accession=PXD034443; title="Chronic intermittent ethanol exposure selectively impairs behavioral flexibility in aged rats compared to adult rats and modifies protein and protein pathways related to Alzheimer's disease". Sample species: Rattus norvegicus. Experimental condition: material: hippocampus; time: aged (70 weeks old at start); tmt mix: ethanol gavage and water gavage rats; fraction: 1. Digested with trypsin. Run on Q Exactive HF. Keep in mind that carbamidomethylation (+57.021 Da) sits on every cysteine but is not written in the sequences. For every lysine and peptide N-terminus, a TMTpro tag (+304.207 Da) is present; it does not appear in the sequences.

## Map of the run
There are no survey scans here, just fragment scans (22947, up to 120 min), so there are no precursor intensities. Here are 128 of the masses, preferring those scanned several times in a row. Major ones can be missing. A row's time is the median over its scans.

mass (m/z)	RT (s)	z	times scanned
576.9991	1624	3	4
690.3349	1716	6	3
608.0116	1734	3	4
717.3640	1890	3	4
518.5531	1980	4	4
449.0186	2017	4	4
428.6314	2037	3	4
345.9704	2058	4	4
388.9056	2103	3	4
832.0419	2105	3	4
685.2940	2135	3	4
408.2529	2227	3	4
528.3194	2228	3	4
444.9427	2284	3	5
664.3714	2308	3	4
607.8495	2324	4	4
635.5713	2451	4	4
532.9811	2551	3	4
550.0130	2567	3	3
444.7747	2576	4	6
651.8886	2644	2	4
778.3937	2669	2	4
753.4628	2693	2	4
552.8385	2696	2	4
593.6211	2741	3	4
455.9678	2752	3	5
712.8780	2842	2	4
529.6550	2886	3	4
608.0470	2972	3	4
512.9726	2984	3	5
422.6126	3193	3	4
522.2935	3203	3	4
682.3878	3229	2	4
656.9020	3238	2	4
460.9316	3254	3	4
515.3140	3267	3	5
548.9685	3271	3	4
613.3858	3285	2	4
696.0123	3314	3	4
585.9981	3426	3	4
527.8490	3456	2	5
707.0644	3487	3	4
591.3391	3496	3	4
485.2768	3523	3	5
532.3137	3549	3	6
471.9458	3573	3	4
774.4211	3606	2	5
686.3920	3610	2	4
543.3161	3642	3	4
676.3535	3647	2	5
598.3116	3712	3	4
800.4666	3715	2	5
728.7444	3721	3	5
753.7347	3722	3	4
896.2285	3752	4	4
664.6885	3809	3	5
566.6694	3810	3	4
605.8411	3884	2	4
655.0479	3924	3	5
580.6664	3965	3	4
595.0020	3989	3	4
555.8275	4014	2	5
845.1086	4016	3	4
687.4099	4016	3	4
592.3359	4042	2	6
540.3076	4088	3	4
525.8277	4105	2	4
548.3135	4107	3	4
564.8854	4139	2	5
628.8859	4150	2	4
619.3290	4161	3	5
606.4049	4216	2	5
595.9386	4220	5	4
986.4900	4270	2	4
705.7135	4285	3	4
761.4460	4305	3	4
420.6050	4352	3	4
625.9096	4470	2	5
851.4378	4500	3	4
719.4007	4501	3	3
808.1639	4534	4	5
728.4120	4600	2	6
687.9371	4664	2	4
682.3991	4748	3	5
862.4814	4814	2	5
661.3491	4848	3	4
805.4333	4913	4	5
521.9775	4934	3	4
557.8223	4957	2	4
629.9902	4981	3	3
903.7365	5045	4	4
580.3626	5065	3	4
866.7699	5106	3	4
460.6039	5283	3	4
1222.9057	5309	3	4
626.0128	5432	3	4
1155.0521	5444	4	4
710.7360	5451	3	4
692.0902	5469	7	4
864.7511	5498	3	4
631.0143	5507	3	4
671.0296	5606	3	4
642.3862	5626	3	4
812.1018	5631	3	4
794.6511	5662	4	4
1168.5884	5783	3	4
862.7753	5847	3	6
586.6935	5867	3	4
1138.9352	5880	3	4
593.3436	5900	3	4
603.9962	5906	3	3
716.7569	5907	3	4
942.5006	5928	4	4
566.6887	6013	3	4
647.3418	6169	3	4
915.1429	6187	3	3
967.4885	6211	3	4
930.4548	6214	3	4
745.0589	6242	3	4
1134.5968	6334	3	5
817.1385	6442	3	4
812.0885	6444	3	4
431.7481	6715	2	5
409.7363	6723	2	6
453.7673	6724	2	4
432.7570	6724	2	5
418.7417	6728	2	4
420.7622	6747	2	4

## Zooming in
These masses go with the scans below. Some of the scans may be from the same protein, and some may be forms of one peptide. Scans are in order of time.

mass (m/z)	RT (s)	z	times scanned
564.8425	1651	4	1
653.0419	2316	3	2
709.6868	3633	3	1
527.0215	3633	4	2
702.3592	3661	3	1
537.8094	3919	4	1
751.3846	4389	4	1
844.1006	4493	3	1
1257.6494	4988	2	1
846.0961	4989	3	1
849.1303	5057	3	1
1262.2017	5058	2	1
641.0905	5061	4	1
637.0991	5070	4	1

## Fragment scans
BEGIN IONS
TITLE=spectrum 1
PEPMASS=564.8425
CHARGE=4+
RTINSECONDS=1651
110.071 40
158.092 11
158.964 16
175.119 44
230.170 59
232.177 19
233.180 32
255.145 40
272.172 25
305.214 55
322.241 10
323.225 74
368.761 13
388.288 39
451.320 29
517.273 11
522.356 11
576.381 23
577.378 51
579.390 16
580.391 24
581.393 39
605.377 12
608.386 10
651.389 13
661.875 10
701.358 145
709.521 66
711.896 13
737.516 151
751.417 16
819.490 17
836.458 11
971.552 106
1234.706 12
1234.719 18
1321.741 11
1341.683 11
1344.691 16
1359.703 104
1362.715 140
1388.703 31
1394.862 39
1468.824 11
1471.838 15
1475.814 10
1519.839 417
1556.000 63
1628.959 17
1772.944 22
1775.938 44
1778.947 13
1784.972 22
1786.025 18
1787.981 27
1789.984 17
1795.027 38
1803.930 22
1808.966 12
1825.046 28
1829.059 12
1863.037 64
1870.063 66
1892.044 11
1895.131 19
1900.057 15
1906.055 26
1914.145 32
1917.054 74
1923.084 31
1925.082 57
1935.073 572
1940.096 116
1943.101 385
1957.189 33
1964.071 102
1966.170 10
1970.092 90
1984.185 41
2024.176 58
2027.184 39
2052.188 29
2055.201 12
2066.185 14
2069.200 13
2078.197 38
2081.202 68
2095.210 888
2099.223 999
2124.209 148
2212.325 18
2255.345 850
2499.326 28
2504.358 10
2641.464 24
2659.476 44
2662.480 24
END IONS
Plausible peptides:
  KPTSTKPSSSAPR - 0.90
Peak annotations: y12 1519.839, b1 737.516, y7 701.358, a1 709.521, b6 1556.000, tag ion 305.214, y1 175.119, y2-NH3 255.145, b10 1914.145, y2 272.172, y12-H2O++ 751.417, y11++ 711.896, y9 1234.706, y5 517.273, y1-NH3 158.092, y10 1321.741

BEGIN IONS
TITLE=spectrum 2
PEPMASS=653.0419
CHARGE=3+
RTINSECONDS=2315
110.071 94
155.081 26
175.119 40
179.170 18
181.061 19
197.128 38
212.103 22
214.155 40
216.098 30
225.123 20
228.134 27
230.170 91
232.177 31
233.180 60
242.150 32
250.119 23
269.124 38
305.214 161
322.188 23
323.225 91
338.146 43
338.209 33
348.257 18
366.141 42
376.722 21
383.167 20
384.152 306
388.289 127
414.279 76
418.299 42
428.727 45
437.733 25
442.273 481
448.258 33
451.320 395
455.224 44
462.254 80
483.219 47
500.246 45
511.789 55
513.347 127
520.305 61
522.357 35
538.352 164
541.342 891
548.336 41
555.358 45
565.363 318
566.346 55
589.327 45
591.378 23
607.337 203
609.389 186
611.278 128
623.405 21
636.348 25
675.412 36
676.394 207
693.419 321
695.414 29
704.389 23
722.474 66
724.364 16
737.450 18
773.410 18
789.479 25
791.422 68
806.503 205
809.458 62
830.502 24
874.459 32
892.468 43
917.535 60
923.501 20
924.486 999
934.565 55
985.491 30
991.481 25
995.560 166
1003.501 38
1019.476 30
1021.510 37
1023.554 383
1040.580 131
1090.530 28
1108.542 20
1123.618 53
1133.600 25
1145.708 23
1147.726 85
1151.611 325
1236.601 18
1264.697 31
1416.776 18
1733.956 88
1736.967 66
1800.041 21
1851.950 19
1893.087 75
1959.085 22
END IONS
Plausible peptides:
  HVPGGGN[+0.9840]VQIQNK - 0.98
Peak annotations: b7 924.486, b2 541.342, b1 442.273, y1 451.320, b8 1023.554, b9 1151.611, y3 693.419, y2 565.363, internal-PGGGN[+0.9840] 384.152, y3-NH3 676.394, y4 806.503, a8 995.560, tag ion 305.214, a2 513.347, imm. H 110.071, a1 414.279, b6 809.458, y5-NH3 917.535, y5 934.565, a9 1123.618, internal-PGGGN[+0.9840]V 483.219, y2-NH3 548.336, internal-QI-CO 214.155, internal-VP 197.128, internal-PGGG 269.124, y3-H2O 675.412, internal-QI 242.150, b10 1264.697, b4 695.414, internal-VQ 228.134, internal-PG 155.081, y4-NH3 789.479, b9-H2O 1133.600, internal-PGG 212.103, b5++ 376.722, y11 1416.776

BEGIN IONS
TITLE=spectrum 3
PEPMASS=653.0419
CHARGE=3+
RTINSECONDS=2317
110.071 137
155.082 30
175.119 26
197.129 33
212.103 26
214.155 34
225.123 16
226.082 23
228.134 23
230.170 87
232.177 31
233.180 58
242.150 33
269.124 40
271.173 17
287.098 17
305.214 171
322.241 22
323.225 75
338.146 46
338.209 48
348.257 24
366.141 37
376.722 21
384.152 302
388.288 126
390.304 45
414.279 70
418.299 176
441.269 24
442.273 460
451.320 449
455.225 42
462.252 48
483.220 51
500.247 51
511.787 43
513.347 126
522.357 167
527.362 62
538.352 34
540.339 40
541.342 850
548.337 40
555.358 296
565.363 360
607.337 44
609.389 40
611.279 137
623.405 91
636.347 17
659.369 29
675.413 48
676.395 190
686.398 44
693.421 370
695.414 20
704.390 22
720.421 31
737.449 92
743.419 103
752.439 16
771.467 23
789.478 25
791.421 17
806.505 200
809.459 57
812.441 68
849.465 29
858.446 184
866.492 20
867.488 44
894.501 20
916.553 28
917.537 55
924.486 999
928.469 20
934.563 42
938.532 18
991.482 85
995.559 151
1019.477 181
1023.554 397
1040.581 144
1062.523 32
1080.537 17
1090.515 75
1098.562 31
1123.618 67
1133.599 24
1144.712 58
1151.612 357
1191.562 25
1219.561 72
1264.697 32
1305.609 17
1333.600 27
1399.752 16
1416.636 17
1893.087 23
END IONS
The same precursor as scan 2 and at about the same time. Shared peaks include scan 2's b8, b9, b10, y1, y2, y3, y4 and y5.
Plausible peptides:
  HVPGGGN[+0.9840]VQIQNK - 0.99
Peak annotations: b7 924.486, b2 541.342, b1 442.273, y1 451.320, b8 1023.554, y3 693.421, y2 565.363, b9 1151.612, internal-PGGGN[+0.9840] 384.152, y4 806.505, y3-NH3 676.395, tag ion 305.214, a8 995.559, imm. H 110.071, a2 513.347, a1 414.279, a9 1123.618, b6 809.459, y5-NH3 917.537, internal-PGGGN[+0.9840]V 483.220, y3-H2O 675.413, y5 934.563, y2-NH3 548.337, internal-PGGG 269.124, internal-QI-CO 214.155, internal-VP 197.129, internal-QI 242.150, b10 1264.697, internal-PG 155.082, internal-PGG 212.103, y4-NH3 789.478, b9-H2O 1133.599, internal-VQ 228.134, b5++ 376.722, b4 695.414, b2++ 271.173, internal-GGGN[+0.9840] 287.098, b5 752.439, y11-NH3 1399.752

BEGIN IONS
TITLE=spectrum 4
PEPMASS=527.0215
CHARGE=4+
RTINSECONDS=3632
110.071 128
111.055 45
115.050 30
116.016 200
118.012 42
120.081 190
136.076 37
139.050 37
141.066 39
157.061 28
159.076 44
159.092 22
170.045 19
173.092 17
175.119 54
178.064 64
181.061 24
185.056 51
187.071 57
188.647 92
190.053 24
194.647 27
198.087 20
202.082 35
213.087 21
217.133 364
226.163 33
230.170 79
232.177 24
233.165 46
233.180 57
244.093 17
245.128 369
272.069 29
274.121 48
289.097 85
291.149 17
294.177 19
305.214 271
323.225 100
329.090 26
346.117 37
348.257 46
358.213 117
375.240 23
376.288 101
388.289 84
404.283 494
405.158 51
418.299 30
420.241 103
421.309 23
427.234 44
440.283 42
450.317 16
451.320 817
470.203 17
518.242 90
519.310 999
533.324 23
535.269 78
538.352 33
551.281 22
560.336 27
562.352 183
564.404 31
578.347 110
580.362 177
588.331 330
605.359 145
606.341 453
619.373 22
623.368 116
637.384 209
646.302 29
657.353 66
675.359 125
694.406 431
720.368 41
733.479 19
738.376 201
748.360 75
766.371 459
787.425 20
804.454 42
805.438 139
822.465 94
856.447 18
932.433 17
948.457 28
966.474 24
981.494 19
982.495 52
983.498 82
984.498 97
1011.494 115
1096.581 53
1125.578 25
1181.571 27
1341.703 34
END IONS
Plausible peptides:
  VDSCPFICQGGEK - 0.99
Peak annotations: b2 519.310, y1 451.320, b1 404.283, b4 766.371, b3 606.341, y4 694.406, internal-PF 245.128, internal-PF-CO 217.133, b3-H2O 588.331, tag ion 305.214, y3 637.384, a4 738.376, imm. F 120.081, y2-H2O 562.352, y2 580.362, y5-NH3 805.438, internal-PFI 358.213, a3 578.347, a1 376.288, y5 822.465, internal-CPFI 518.242, internal-CQ 289.097, b4-H2O 748.360, internal-GE 187.071, y6 982.495, internal-CPF 405.158, internal-IC 274.121, internal-GE-CO 159.076, y5-H2O 804.454, internal-CQG 346.117, y1++ 226.163, internal-GG 115.050, internal-PFICQ 646.302, y3-H2O 619.373, internal-GGE 244.093

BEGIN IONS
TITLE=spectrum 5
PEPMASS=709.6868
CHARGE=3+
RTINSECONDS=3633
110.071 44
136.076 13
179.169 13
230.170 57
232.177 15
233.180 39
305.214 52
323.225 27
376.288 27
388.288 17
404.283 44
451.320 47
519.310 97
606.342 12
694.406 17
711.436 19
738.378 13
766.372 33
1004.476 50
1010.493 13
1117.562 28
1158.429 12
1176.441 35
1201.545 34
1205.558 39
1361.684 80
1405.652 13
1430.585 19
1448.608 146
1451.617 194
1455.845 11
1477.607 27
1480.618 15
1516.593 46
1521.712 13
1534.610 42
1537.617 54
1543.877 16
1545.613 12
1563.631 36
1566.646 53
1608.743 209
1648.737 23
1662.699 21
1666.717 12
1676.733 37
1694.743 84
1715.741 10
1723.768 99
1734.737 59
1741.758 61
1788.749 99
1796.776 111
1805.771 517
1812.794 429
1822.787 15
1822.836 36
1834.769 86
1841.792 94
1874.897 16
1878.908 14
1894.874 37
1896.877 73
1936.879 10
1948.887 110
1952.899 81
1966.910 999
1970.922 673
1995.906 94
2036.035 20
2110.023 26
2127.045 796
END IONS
Plausible peptides: unknown

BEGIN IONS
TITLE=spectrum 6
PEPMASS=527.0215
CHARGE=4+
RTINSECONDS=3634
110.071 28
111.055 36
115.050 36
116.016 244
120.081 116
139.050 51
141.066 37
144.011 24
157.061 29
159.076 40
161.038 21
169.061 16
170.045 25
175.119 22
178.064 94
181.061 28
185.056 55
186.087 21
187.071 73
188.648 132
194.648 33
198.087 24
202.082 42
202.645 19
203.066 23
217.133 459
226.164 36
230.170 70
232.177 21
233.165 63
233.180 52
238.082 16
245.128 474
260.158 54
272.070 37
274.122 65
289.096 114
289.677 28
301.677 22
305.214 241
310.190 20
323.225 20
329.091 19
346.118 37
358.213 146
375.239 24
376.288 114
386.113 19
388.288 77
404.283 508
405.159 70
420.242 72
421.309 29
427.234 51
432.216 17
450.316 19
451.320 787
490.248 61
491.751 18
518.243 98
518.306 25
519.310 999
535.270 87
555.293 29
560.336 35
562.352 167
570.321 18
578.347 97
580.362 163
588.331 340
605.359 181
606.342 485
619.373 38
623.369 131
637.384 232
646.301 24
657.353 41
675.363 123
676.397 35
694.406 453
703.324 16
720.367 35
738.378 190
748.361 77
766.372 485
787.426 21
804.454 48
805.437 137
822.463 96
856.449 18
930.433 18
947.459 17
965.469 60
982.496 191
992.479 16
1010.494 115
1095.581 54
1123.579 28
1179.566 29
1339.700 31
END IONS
Same precursor as scan 4 and at about the same time. Recurring here: that scan's b4, y1, y1++, y2, y3, y4, y5 and y6.
Plausible peptides:
  VDSCPFICQGGEK - 0.99
Peak annotations: b2 519.310, y1 451.320, b1 404.283, b4 766.372, b3 606.342, internal-PF 245.128, internal-PF-CO 217.133, y4 694.406, b3-H2O 588.331, tag ion 305.214, y3 637.384, y6 982.496, a4 738.378, y2-H2O 562.352, y2 580.362, internal-PFI 358.213, y5-NH3 805.437, imm. F 120.081, b6 1010.494, internal-CQ 289.096, a1 376.288, internal-CPFI 518.243, a3 578.347, y5 822.463, b4-H2O 748.361, internal-GE 187.071, internal-CPF 405.159, internal-IC 274.122, y6-NH3 965.469, internal-DS-H2O 185.056, y7 1095.581, y5-H2O 804.454, internal-GE-CO 159.076, y3-H2O 619.373, internal-CQG 346.118, y1++ 226.164, internal-GG 115.050, y4-H2O 676.397, y9 1339.700, b7 1123.579, internal-PFICQ 646.301, internal-DS 203.066, internal-QG 186.087, y3-H2O++ 310.190, y6++ 491.751, internal-GE-H2O 169.061, internal-PFICQG 703.324, b6-H2O 992.479

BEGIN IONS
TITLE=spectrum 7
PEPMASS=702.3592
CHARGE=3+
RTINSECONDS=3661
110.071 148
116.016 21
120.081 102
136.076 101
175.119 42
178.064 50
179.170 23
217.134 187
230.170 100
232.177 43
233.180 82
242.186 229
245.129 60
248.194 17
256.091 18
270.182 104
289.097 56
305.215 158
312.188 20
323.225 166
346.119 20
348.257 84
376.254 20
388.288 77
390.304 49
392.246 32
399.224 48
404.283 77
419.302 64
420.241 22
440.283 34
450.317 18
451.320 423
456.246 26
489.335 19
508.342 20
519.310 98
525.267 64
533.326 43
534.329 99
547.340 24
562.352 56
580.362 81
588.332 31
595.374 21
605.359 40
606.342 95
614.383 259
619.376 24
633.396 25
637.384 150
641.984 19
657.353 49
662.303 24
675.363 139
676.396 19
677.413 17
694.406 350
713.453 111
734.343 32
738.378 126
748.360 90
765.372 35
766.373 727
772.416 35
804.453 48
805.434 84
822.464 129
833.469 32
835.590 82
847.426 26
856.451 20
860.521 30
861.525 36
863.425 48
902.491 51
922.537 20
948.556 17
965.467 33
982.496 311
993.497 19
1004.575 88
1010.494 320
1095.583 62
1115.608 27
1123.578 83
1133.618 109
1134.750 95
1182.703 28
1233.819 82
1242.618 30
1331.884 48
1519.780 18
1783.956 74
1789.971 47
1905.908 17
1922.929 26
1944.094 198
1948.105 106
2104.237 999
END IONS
Same neutral mass as scan 4, in a different charge state and at about the same time. Shared peaks include that scan's b3, b4, y1, y2, y3, y4, y5 and y6.
Plausible peptides:
  VDSCPFICQGGEK - 0.99
Peak annotations: b4 766.373, y1 451.320, y4 694.406, b6 1010.494, y6 982.496, tag ion 305.215, y3 637.384, y5 822.464, a4 738.378, imm. F 120.081, b2 519.310, b3 606.342, b4-H2O 748.360, y5-NH3 805.434, b7 1123.578, y2 580.362, b1 404.283, y7 1095.583, y2-H2O 562.352, b5 863.425, y5-H2O 804.453, y6-NH3 965.467, b3-H2O 588.332, y3-H2O 619.376, internal-CQG 346.119, y4-H2O 676.396

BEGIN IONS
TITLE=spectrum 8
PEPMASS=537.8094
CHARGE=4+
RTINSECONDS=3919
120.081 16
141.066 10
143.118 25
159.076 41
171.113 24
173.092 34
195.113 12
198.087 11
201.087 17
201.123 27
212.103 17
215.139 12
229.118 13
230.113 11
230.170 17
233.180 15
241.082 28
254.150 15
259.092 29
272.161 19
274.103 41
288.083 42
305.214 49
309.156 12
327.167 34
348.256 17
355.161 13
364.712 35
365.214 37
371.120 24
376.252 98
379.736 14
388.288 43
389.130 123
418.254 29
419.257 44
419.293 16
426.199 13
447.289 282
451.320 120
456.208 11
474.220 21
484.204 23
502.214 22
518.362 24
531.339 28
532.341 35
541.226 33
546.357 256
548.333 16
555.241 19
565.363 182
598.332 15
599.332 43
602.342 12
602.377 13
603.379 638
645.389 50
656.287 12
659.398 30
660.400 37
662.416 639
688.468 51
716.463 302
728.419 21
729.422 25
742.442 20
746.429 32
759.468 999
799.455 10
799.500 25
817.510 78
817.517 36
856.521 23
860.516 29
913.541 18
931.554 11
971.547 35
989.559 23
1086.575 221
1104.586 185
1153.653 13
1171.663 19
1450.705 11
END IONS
Plausible peptides:
  AAVGLTGN[+0.9840]DIATPPNK - 0.99
Peak annotations: y4 759.468, y3 662.416, b4 603.379, b5 716.463, b2 447.289, b3 546.357, b9-H2O 1086.575, b9 1104.586, y2 565.363, internal-TGN[+0.9840]D 389.130, y1 451.320, b1 376.252, b6 817.510, a5 688.468, y3-NH3 645.389, tag ion 305.214, internal-GN[+0.9840]D 288.083, internal-TG 159.076, internal-TGN[+0.9840] 274.103, b8-H2O 971.547, internal-AT 173.092, y5 860.516, internal-DI-CO 201.123, b6-H2O 799.500, internal-AV-CO 143.118, a3 518.362, internal-AV 171.113, b7-H2O 856.521, b8 989.559, y4-NH3 742.442, internal-GLT 272.161, y6-H2O 913.541, a1 348.256, internal-PN 212.103, y2-NH3 548.333, a2 419.293, internal-GLT-H2O 254.150, internal-DI 229.118, internal-PPN 309.156, internal-LT 215.139, internal-PP 195.113, y6 931.554, internal-TG-H2O 141.066

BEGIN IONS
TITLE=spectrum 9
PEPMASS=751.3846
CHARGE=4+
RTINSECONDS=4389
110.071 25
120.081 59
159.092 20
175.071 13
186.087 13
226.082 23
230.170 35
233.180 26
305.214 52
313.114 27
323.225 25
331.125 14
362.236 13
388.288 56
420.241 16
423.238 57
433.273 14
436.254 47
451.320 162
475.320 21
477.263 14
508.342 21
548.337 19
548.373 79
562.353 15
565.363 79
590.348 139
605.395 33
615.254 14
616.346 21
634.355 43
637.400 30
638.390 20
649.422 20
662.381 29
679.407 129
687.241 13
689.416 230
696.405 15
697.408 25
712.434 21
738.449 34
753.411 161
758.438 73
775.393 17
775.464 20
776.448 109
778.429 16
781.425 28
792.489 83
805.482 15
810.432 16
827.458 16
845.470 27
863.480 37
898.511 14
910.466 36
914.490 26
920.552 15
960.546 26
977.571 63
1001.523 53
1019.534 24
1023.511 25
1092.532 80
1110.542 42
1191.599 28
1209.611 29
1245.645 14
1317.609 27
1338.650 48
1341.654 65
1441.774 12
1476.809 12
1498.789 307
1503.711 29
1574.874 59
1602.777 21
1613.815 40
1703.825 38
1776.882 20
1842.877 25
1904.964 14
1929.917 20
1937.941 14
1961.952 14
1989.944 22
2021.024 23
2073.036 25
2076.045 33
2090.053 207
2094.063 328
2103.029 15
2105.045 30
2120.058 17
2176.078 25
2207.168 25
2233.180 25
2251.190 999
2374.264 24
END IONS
Plausible peptides:
  N[+0.9840]GLVSSCSVIGMTNDNAGQLNNK - 0.99
Peak annotations: b4 689.416, y1 451.320, b3 590.348, y3 679.407, b5 776.448, y4 792.489, b8-H2O 1092.532, y2 565.363, b5-H2O 758.438, y6 977.571, tag ion 305.214, b8 1110.542, b6 863.480, y3-NH3 662.381, b9 1209.611, b9-H2O 1191.599, b6-H2O 845.470, internal-TND-H2O 313.114, y6-NH3 960.546, b7 1023.511, y4-NH3 775.464, y14-NH3 1776.882, y2-NH3 548.337, b1 420.241, a3 562.353, y5 920.552, internal-TND 331.125, b2 477.263

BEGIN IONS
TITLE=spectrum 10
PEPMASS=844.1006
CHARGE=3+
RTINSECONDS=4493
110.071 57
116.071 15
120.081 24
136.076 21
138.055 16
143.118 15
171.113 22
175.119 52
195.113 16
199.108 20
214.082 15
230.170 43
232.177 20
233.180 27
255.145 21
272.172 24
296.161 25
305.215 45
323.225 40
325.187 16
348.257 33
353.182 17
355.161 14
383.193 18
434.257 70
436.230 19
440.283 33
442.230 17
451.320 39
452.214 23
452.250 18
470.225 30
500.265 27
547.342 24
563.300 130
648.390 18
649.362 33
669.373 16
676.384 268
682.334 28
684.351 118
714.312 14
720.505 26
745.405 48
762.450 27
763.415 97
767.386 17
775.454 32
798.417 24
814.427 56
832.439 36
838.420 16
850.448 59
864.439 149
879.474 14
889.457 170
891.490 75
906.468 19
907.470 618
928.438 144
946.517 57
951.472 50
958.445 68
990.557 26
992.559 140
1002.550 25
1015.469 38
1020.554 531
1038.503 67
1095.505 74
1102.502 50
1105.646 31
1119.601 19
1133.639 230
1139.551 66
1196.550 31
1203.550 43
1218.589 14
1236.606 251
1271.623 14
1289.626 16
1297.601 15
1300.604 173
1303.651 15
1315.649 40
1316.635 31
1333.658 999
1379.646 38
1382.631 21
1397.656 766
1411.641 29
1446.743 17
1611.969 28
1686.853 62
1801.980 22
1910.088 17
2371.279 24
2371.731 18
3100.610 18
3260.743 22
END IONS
Plausible peptides:
  EELSSGLLPPTSSPM[+15.9949]PSPMPR - 0.99
Peak annotations: y13-CH4SO 1333.658, y13 1397.656, b6 907.470, b7 1020.554, b3 676.384, y12-CH4SO 1236.606, b8 1133.639, y12 1300.604, b6-H2O 889.457, y8-CH4SO 864.439, y8 928.438, a7 992.559, b2 563.300, y6 684.351, b4 763.415, b1 434.257, y10-CH4SO 1038.503, y11-CH4SO 1139.551, b5 850.448, y1 175.119, y10 1102.502, y9-CH4SO 951.472, b4-H2O 745.405, tag ion 305.215, y11 1203.550, y9 1015.469, y13-H2O 1379.646, b5-H2O 832.439, a8 1105.646, internal-PPTSS 470.225, y4 500.265, b7-H2O 1002.550, internal-PPT 296.161, y2 272.172, internal-GL 171.113, y2-NH3 255.145, internal-PT 199.108, a3 648.390, internal-PPTS 383.193, y14-CH4SO 1446.743, y7-CH4SO 767.386, internal-PP 195.113, prec-NH3+++ 838.420, internal-GL-CO 143.118, a6 879.474

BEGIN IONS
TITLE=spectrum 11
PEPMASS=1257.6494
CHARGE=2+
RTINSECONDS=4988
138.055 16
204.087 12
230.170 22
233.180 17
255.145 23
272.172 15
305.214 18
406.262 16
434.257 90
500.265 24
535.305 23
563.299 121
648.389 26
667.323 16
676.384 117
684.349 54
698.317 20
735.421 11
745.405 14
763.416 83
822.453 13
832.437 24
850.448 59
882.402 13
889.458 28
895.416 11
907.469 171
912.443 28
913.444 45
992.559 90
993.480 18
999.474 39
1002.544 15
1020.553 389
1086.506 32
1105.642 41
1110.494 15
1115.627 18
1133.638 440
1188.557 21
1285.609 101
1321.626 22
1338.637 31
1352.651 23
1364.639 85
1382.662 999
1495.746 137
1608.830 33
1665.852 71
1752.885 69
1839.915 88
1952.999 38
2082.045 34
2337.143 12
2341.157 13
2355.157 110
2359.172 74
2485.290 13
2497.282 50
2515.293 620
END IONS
Compared with scan 10, the neutral mass is about 16.00 Da lighter. Shared peaks include that scan's b4, b5, b6, b7, b8, y2, y4 and y6. Shifted by that mass: that scan's y8 to 912.443, y9 to 999.474, y10 to 1086.506.
Plausible peptides:
  EELSSGLLPPTSSPMPSPMPR - 0.99
Peak annotations: b8 1133.638, b7 1020.553, b6 907.469, b2 563.299, b3 676.384, b1 434.257, a7 992.559, y13-NH3 1364.639, b4 763.416, b5 850.448, y6 684.349, a8 1105.642, y9 999.474, y10 1086.506, y8 912.443, b6-H2O 889.458, a3 648.389, y4 500.265, b5-H2O 832.437, a2 535.305, y2-NH3 255.145, tag ion 305.214, b8-H2O 1115.627, y6-NH3 667.323, a1 406.262, y2 272.172, b7-H2O 1002.544, b4-H2O 745.405, a5 822.453, y8-NH3 895.416, a4 735.421

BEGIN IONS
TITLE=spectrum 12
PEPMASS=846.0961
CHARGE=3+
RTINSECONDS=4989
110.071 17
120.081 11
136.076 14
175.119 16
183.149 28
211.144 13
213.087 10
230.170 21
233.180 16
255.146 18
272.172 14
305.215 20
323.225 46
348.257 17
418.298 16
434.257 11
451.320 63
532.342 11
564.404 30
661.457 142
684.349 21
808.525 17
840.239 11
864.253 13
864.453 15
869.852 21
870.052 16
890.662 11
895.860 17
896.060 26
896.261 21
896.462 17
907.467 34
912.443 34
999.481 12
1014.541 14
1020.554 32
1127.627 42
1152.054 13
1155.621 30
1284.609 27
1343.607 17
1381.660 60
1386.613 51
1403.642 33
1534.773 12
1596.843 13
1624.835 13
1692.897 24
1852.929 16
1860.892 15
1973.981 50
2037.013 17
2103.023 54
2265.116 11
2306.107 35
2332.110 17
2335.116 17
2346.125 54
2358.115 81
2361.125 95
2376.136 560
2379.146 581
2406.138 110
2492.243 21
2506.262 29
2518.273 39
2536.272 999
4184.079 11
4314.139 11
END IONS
Plausible peptides: none found

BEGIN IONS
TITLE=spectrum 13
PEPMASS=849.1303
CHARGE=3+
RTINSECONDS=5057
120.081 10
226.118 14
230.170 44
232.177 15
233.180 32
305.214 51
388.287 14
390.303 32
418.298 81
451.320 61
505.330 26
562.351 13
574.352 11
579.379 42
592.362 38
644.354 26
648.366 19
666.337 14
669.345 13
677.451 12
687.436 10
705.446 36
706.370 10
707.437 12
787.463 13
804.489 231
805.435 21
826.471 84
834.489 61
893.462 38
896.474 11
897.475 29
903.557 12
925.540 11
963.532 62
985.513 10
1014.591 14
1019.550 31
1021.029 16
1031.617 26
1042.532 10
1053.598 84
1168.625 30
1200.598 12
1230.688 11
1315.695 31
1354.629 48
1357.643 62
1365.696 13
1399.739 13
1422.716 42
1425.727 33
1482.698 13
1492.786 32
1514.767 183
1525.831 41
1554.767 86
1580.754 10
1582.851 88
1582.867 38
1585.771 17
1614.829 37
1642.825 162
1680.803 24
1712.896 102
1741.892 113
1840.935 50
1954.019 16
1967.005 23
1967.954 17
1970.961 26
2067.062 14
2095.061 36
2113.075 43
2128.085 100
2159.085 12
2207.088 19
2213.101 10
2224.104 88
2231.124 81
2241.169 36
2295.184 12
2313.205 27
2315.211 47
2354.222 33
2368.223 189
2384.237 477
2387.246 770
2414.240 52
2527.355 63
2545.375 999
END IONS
Plausible peptides:
  LSSIEEGPLFDQVPQQK and a sodium ion in place of a proton (+21.982 Da), position not fixed by the fragments - 0.90
Peak annotations: prec 2545.375, y4 804.489, b11 1514.767, b12 1642.825, b13 1741.892, y16 2128.085, y11 1582.851, b1 418.298, b6 963.532, b5 834.489, y1 451.320, tag ion 305.214, y13 1840.935, y2 579.379, y10 1525.831, b3 592.362, a12 1614.829, b4 705.446, b16 2095.061, a1 390.303, y8 1315.695, y7 1168.625, b2 505.330, y6 1031.617, b15 1967.005, y14 1954.019, y15++ 1021.029, y6-NH3 1014.591, a16 2067.062, y4-NH3 787.463, y2-NH3 562.351, y5 903.557, a4 677.451, y3 707.437, b3-H2O 574.352, b9 1230.688, imm. F 120.081, b4-H2O 687.436

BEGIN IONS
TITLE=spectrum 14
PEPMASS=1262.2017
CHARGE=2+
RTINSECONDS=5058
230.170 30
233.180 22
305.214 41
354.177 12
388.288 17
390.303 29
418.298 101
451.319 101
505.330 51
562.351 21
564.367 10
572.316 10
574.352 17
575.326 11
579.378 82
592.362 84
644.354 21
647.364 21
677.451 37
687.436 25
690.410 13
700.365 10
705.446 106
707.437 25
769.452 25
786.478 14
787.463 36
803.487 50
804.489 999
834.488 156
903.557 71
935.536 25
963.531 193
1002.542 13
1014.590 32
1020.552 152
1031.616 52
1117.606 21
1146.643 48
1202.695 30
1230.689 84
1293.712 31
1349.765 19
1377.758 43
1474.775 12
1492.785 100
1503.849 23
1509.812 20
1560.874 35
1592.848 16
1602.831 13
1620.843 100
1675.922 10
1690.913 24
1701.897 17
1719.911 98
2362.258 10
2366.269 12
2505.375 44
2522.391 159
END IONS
Relative to scan 13, the neutral mass is about 21.98 Da lighter. Shared peaks include that scan's b6, b9, y1, y2, y3, y4, y5 and y6. Shifted by that mass: that scan's b11 to 1492.785, b12 to 1620.843, b13 to 1719.911, y7 to 1146.643, y8 to 1293.712.
Plausible peptides:
  LSSIEEGPLFDQVPQQK - 0.99
Peak annotations: y4 804.489, b6 963.531, b5 834.488, b7 1020.552, b4 705.446, y1 451.319, b1 418.298, b12 1620.843, b11 1492.785, b13 1719.911, b3 592.362, b9 1230.689, y2 579.378, y5 903.557, y6 1031.616, b2 505.330, y7 1146.643, b10 1377.758, tag ion 305.214, a4 677.451, y4-NH3 787.463, y11 1560.874, y6-NH3 1014.590, y8 1293.712, a9 1202.695, a1 390.303, y3 707.437, a6 935.536, b4-H2O 687.436, y10 1503.849, y8++ 647.364, y2-NH3 562.351, b8 1117.606, a10 1349.765, b13-H2O 1701.897, b3-H2O 574.352, a12 1592.848, y4-H2O 786.478, b12-H2O 1602.831, b7-H2O 1002.542, y3-NH3 690.410, b11-H2O 1474.775, internal-PQQ 354.177, a3 564.367, internal-PLFDQV 700.365

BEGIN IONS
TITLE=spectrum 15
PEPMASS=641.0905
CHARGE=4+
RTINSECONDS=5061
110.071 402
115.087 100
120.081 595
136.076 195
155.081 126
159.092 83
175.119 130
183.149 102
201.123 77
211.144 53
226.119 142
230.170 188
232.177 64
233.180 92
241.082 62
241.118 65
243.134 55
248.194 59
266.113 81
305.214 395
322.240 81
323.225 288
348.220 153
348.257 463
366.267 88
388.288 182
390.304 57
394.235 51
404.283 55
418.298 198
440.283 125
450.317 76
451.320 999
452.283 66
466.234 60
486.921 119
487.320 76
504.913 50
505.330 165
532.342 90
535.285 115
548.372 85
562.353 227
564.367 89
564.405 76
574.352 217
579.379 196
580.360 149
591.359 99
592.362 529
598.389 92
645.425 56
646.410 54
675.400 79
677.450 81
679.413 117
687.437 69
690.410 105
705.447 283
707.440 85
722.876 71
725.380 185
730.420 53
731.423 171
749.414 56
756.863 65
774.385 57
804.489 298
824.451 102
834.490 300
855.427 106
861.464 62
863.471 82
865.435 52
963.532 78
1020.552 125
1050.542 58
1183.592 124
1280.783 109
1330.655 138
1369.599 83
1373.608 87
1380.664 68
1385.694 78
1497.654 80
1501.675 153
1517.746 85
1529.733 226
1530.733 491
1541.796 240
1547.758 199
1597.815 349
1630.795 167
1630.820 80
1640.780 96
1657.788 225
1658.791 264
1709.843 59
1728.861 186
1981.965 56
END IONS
Relative to scan 14, the neutral mass is about 37.94 Da heavier. Recurring here: that scan's b4, b5, b6, b7, y1, y2, y3 and y4. Moved by the same mass: scan 14's b11 to 1530.733, b12 to 1658.791, y10 to 1541.796.
Plausible peptides:
  LSSIEEGPLFDQVPQQK, carrying a calcium ion in place of two protons (+37.947 Da) at an undetermined site - 0.90
Peak annotations: y1 451.320, imm. F 120.081, b3 592.362, b11 1530.733, tag ion 305.214, b5 834.490, y4 804.489, b4 705.447, b12 1658.791, y10 1541.796, y2-NH3 562.353, b3-H2O 574.352, b1 418.298, y2 579.379, a12 1630.795, b2 505.330, internal-PQ 226.119, internal-GP 155.081, b7 1020.552, y12-H2O++ 855.427, y3-NH3 690.410, internal-PL-CO 183.149, b12-H2O 1640.780, a3 564.367, y3 707.440, a4 677.450, b6 963.532, internal-SI 201.123, b2-H2O 487.320, y9++ 722.876, b4-H2O 687.437, y5++ 452.283, y12-H2O 1709.843, a1 390.304, internal-IE 243.134, internal-PL 211.144, y4-NH3++ 394.235

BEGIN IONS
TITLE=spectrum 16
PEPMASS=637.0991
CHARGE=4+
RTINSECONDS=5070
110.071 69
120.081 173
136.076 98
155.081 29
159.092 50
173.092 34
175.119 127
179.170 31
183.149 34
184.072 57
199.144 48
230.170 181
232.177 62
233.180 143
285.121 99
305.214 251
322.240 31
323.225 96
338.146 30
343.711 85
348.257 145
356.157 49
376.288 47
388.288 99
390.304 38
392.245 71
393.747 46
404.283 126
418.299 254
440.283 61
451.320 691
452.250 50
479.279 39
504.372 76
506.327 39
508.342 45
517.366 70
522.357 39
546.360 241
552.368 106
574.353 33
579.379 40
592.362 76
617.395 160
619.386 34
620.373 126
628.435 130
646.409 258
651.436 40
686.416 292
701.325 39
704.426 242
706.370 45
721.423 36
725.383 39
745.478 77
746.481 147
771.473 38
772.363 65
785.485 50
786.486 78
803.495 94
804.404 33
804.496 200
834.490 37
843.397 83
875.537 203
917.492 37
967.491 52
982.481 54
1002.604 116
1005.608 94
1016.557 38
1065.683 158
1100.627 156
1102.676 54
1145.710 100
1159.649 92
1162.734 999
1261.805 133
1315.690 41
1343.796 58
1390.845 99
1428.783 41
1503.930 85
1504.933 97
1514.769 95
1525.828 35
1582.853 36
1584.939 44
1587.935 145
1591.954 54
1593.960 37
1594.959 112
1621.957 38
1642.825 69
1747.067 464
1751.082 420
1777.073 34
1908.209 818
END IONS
The same neutral mass as scan 13, in a different charge state and at about the same time. Recurring here: scan 13's b11, b12, y1, y2, y4, y8, y10 and y11.
Plausible peptides:
  LSSIEEGPLFDQVPQQK plus a sodium ion in place of a proton (+21.982 Da), site not determined - 0.90
Peak annotations: y1 451.320, b1 418.299, tag ion 305.214, y4 804.496, imm. F 120.081, b11 1514.769, b3 592.362, b12 1642.825, y9 1428.783, y8 1315.690, y2 579.379, a1 390.304, b5 834.490, y11 1582.853, y10 1525.828, b3-H2O 574.353

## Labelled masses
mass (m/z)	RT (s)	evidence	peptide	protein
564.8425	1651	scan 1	KPTSTKPSSSAPR	Map4
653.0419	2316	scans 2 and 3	HVPGGGN[+0.9840]VQIQNK	Map4
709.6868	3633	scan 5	unassigned	-
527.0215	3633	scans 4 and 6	VDSCPFICQGGEK	Map4
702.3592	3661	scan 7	VDSCPFICQGGEK	Map4
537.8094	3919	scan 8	AAVGLTGN[+0.9840]DIATPPNK	Map4
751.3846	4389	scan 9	N[+0.9840]GLVSSCSVIGMTNDNAGQLNNK	Map4
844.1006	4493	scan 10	EELSSGLLPPTSSPM[+15.9949]PSPMPR	Map4
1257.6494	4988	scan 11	EELSSGLLPPTSSPMPSPMPR	Map4
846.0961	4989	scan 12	unassigned	-
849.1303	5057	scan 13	LSSIEEGPLFDQVPQQK with a sodium ion in place of a proton (+21.982 Da); the site is not settled	Map4
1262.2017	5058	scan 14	LSSIEEGPLFDQVPQQK	Map4
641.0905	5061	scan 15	LSSIEEGPLFDQVPQQK with a calcium ion in place of two protons (+37.947 Da); the site is not settled	Map4
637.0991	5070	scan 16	LSSIEEGPLFDQVPQQK, carrying a sodium ion in place of a proton (+21.982 Da) at an undetermined site	Map4

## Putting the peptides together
- Scans 1, 2, 3, 4, 6, 7, 8, 9, 10, 11, 13, 14, 15 and 16: 7 peptides of Microtubule-associated protein (Map4, A0A8I5ZRQ1). These scans cover residues 208-230, 280-296, 328-348, 448-460, 500-515, 659-671 and 768-780 of its 904 residues.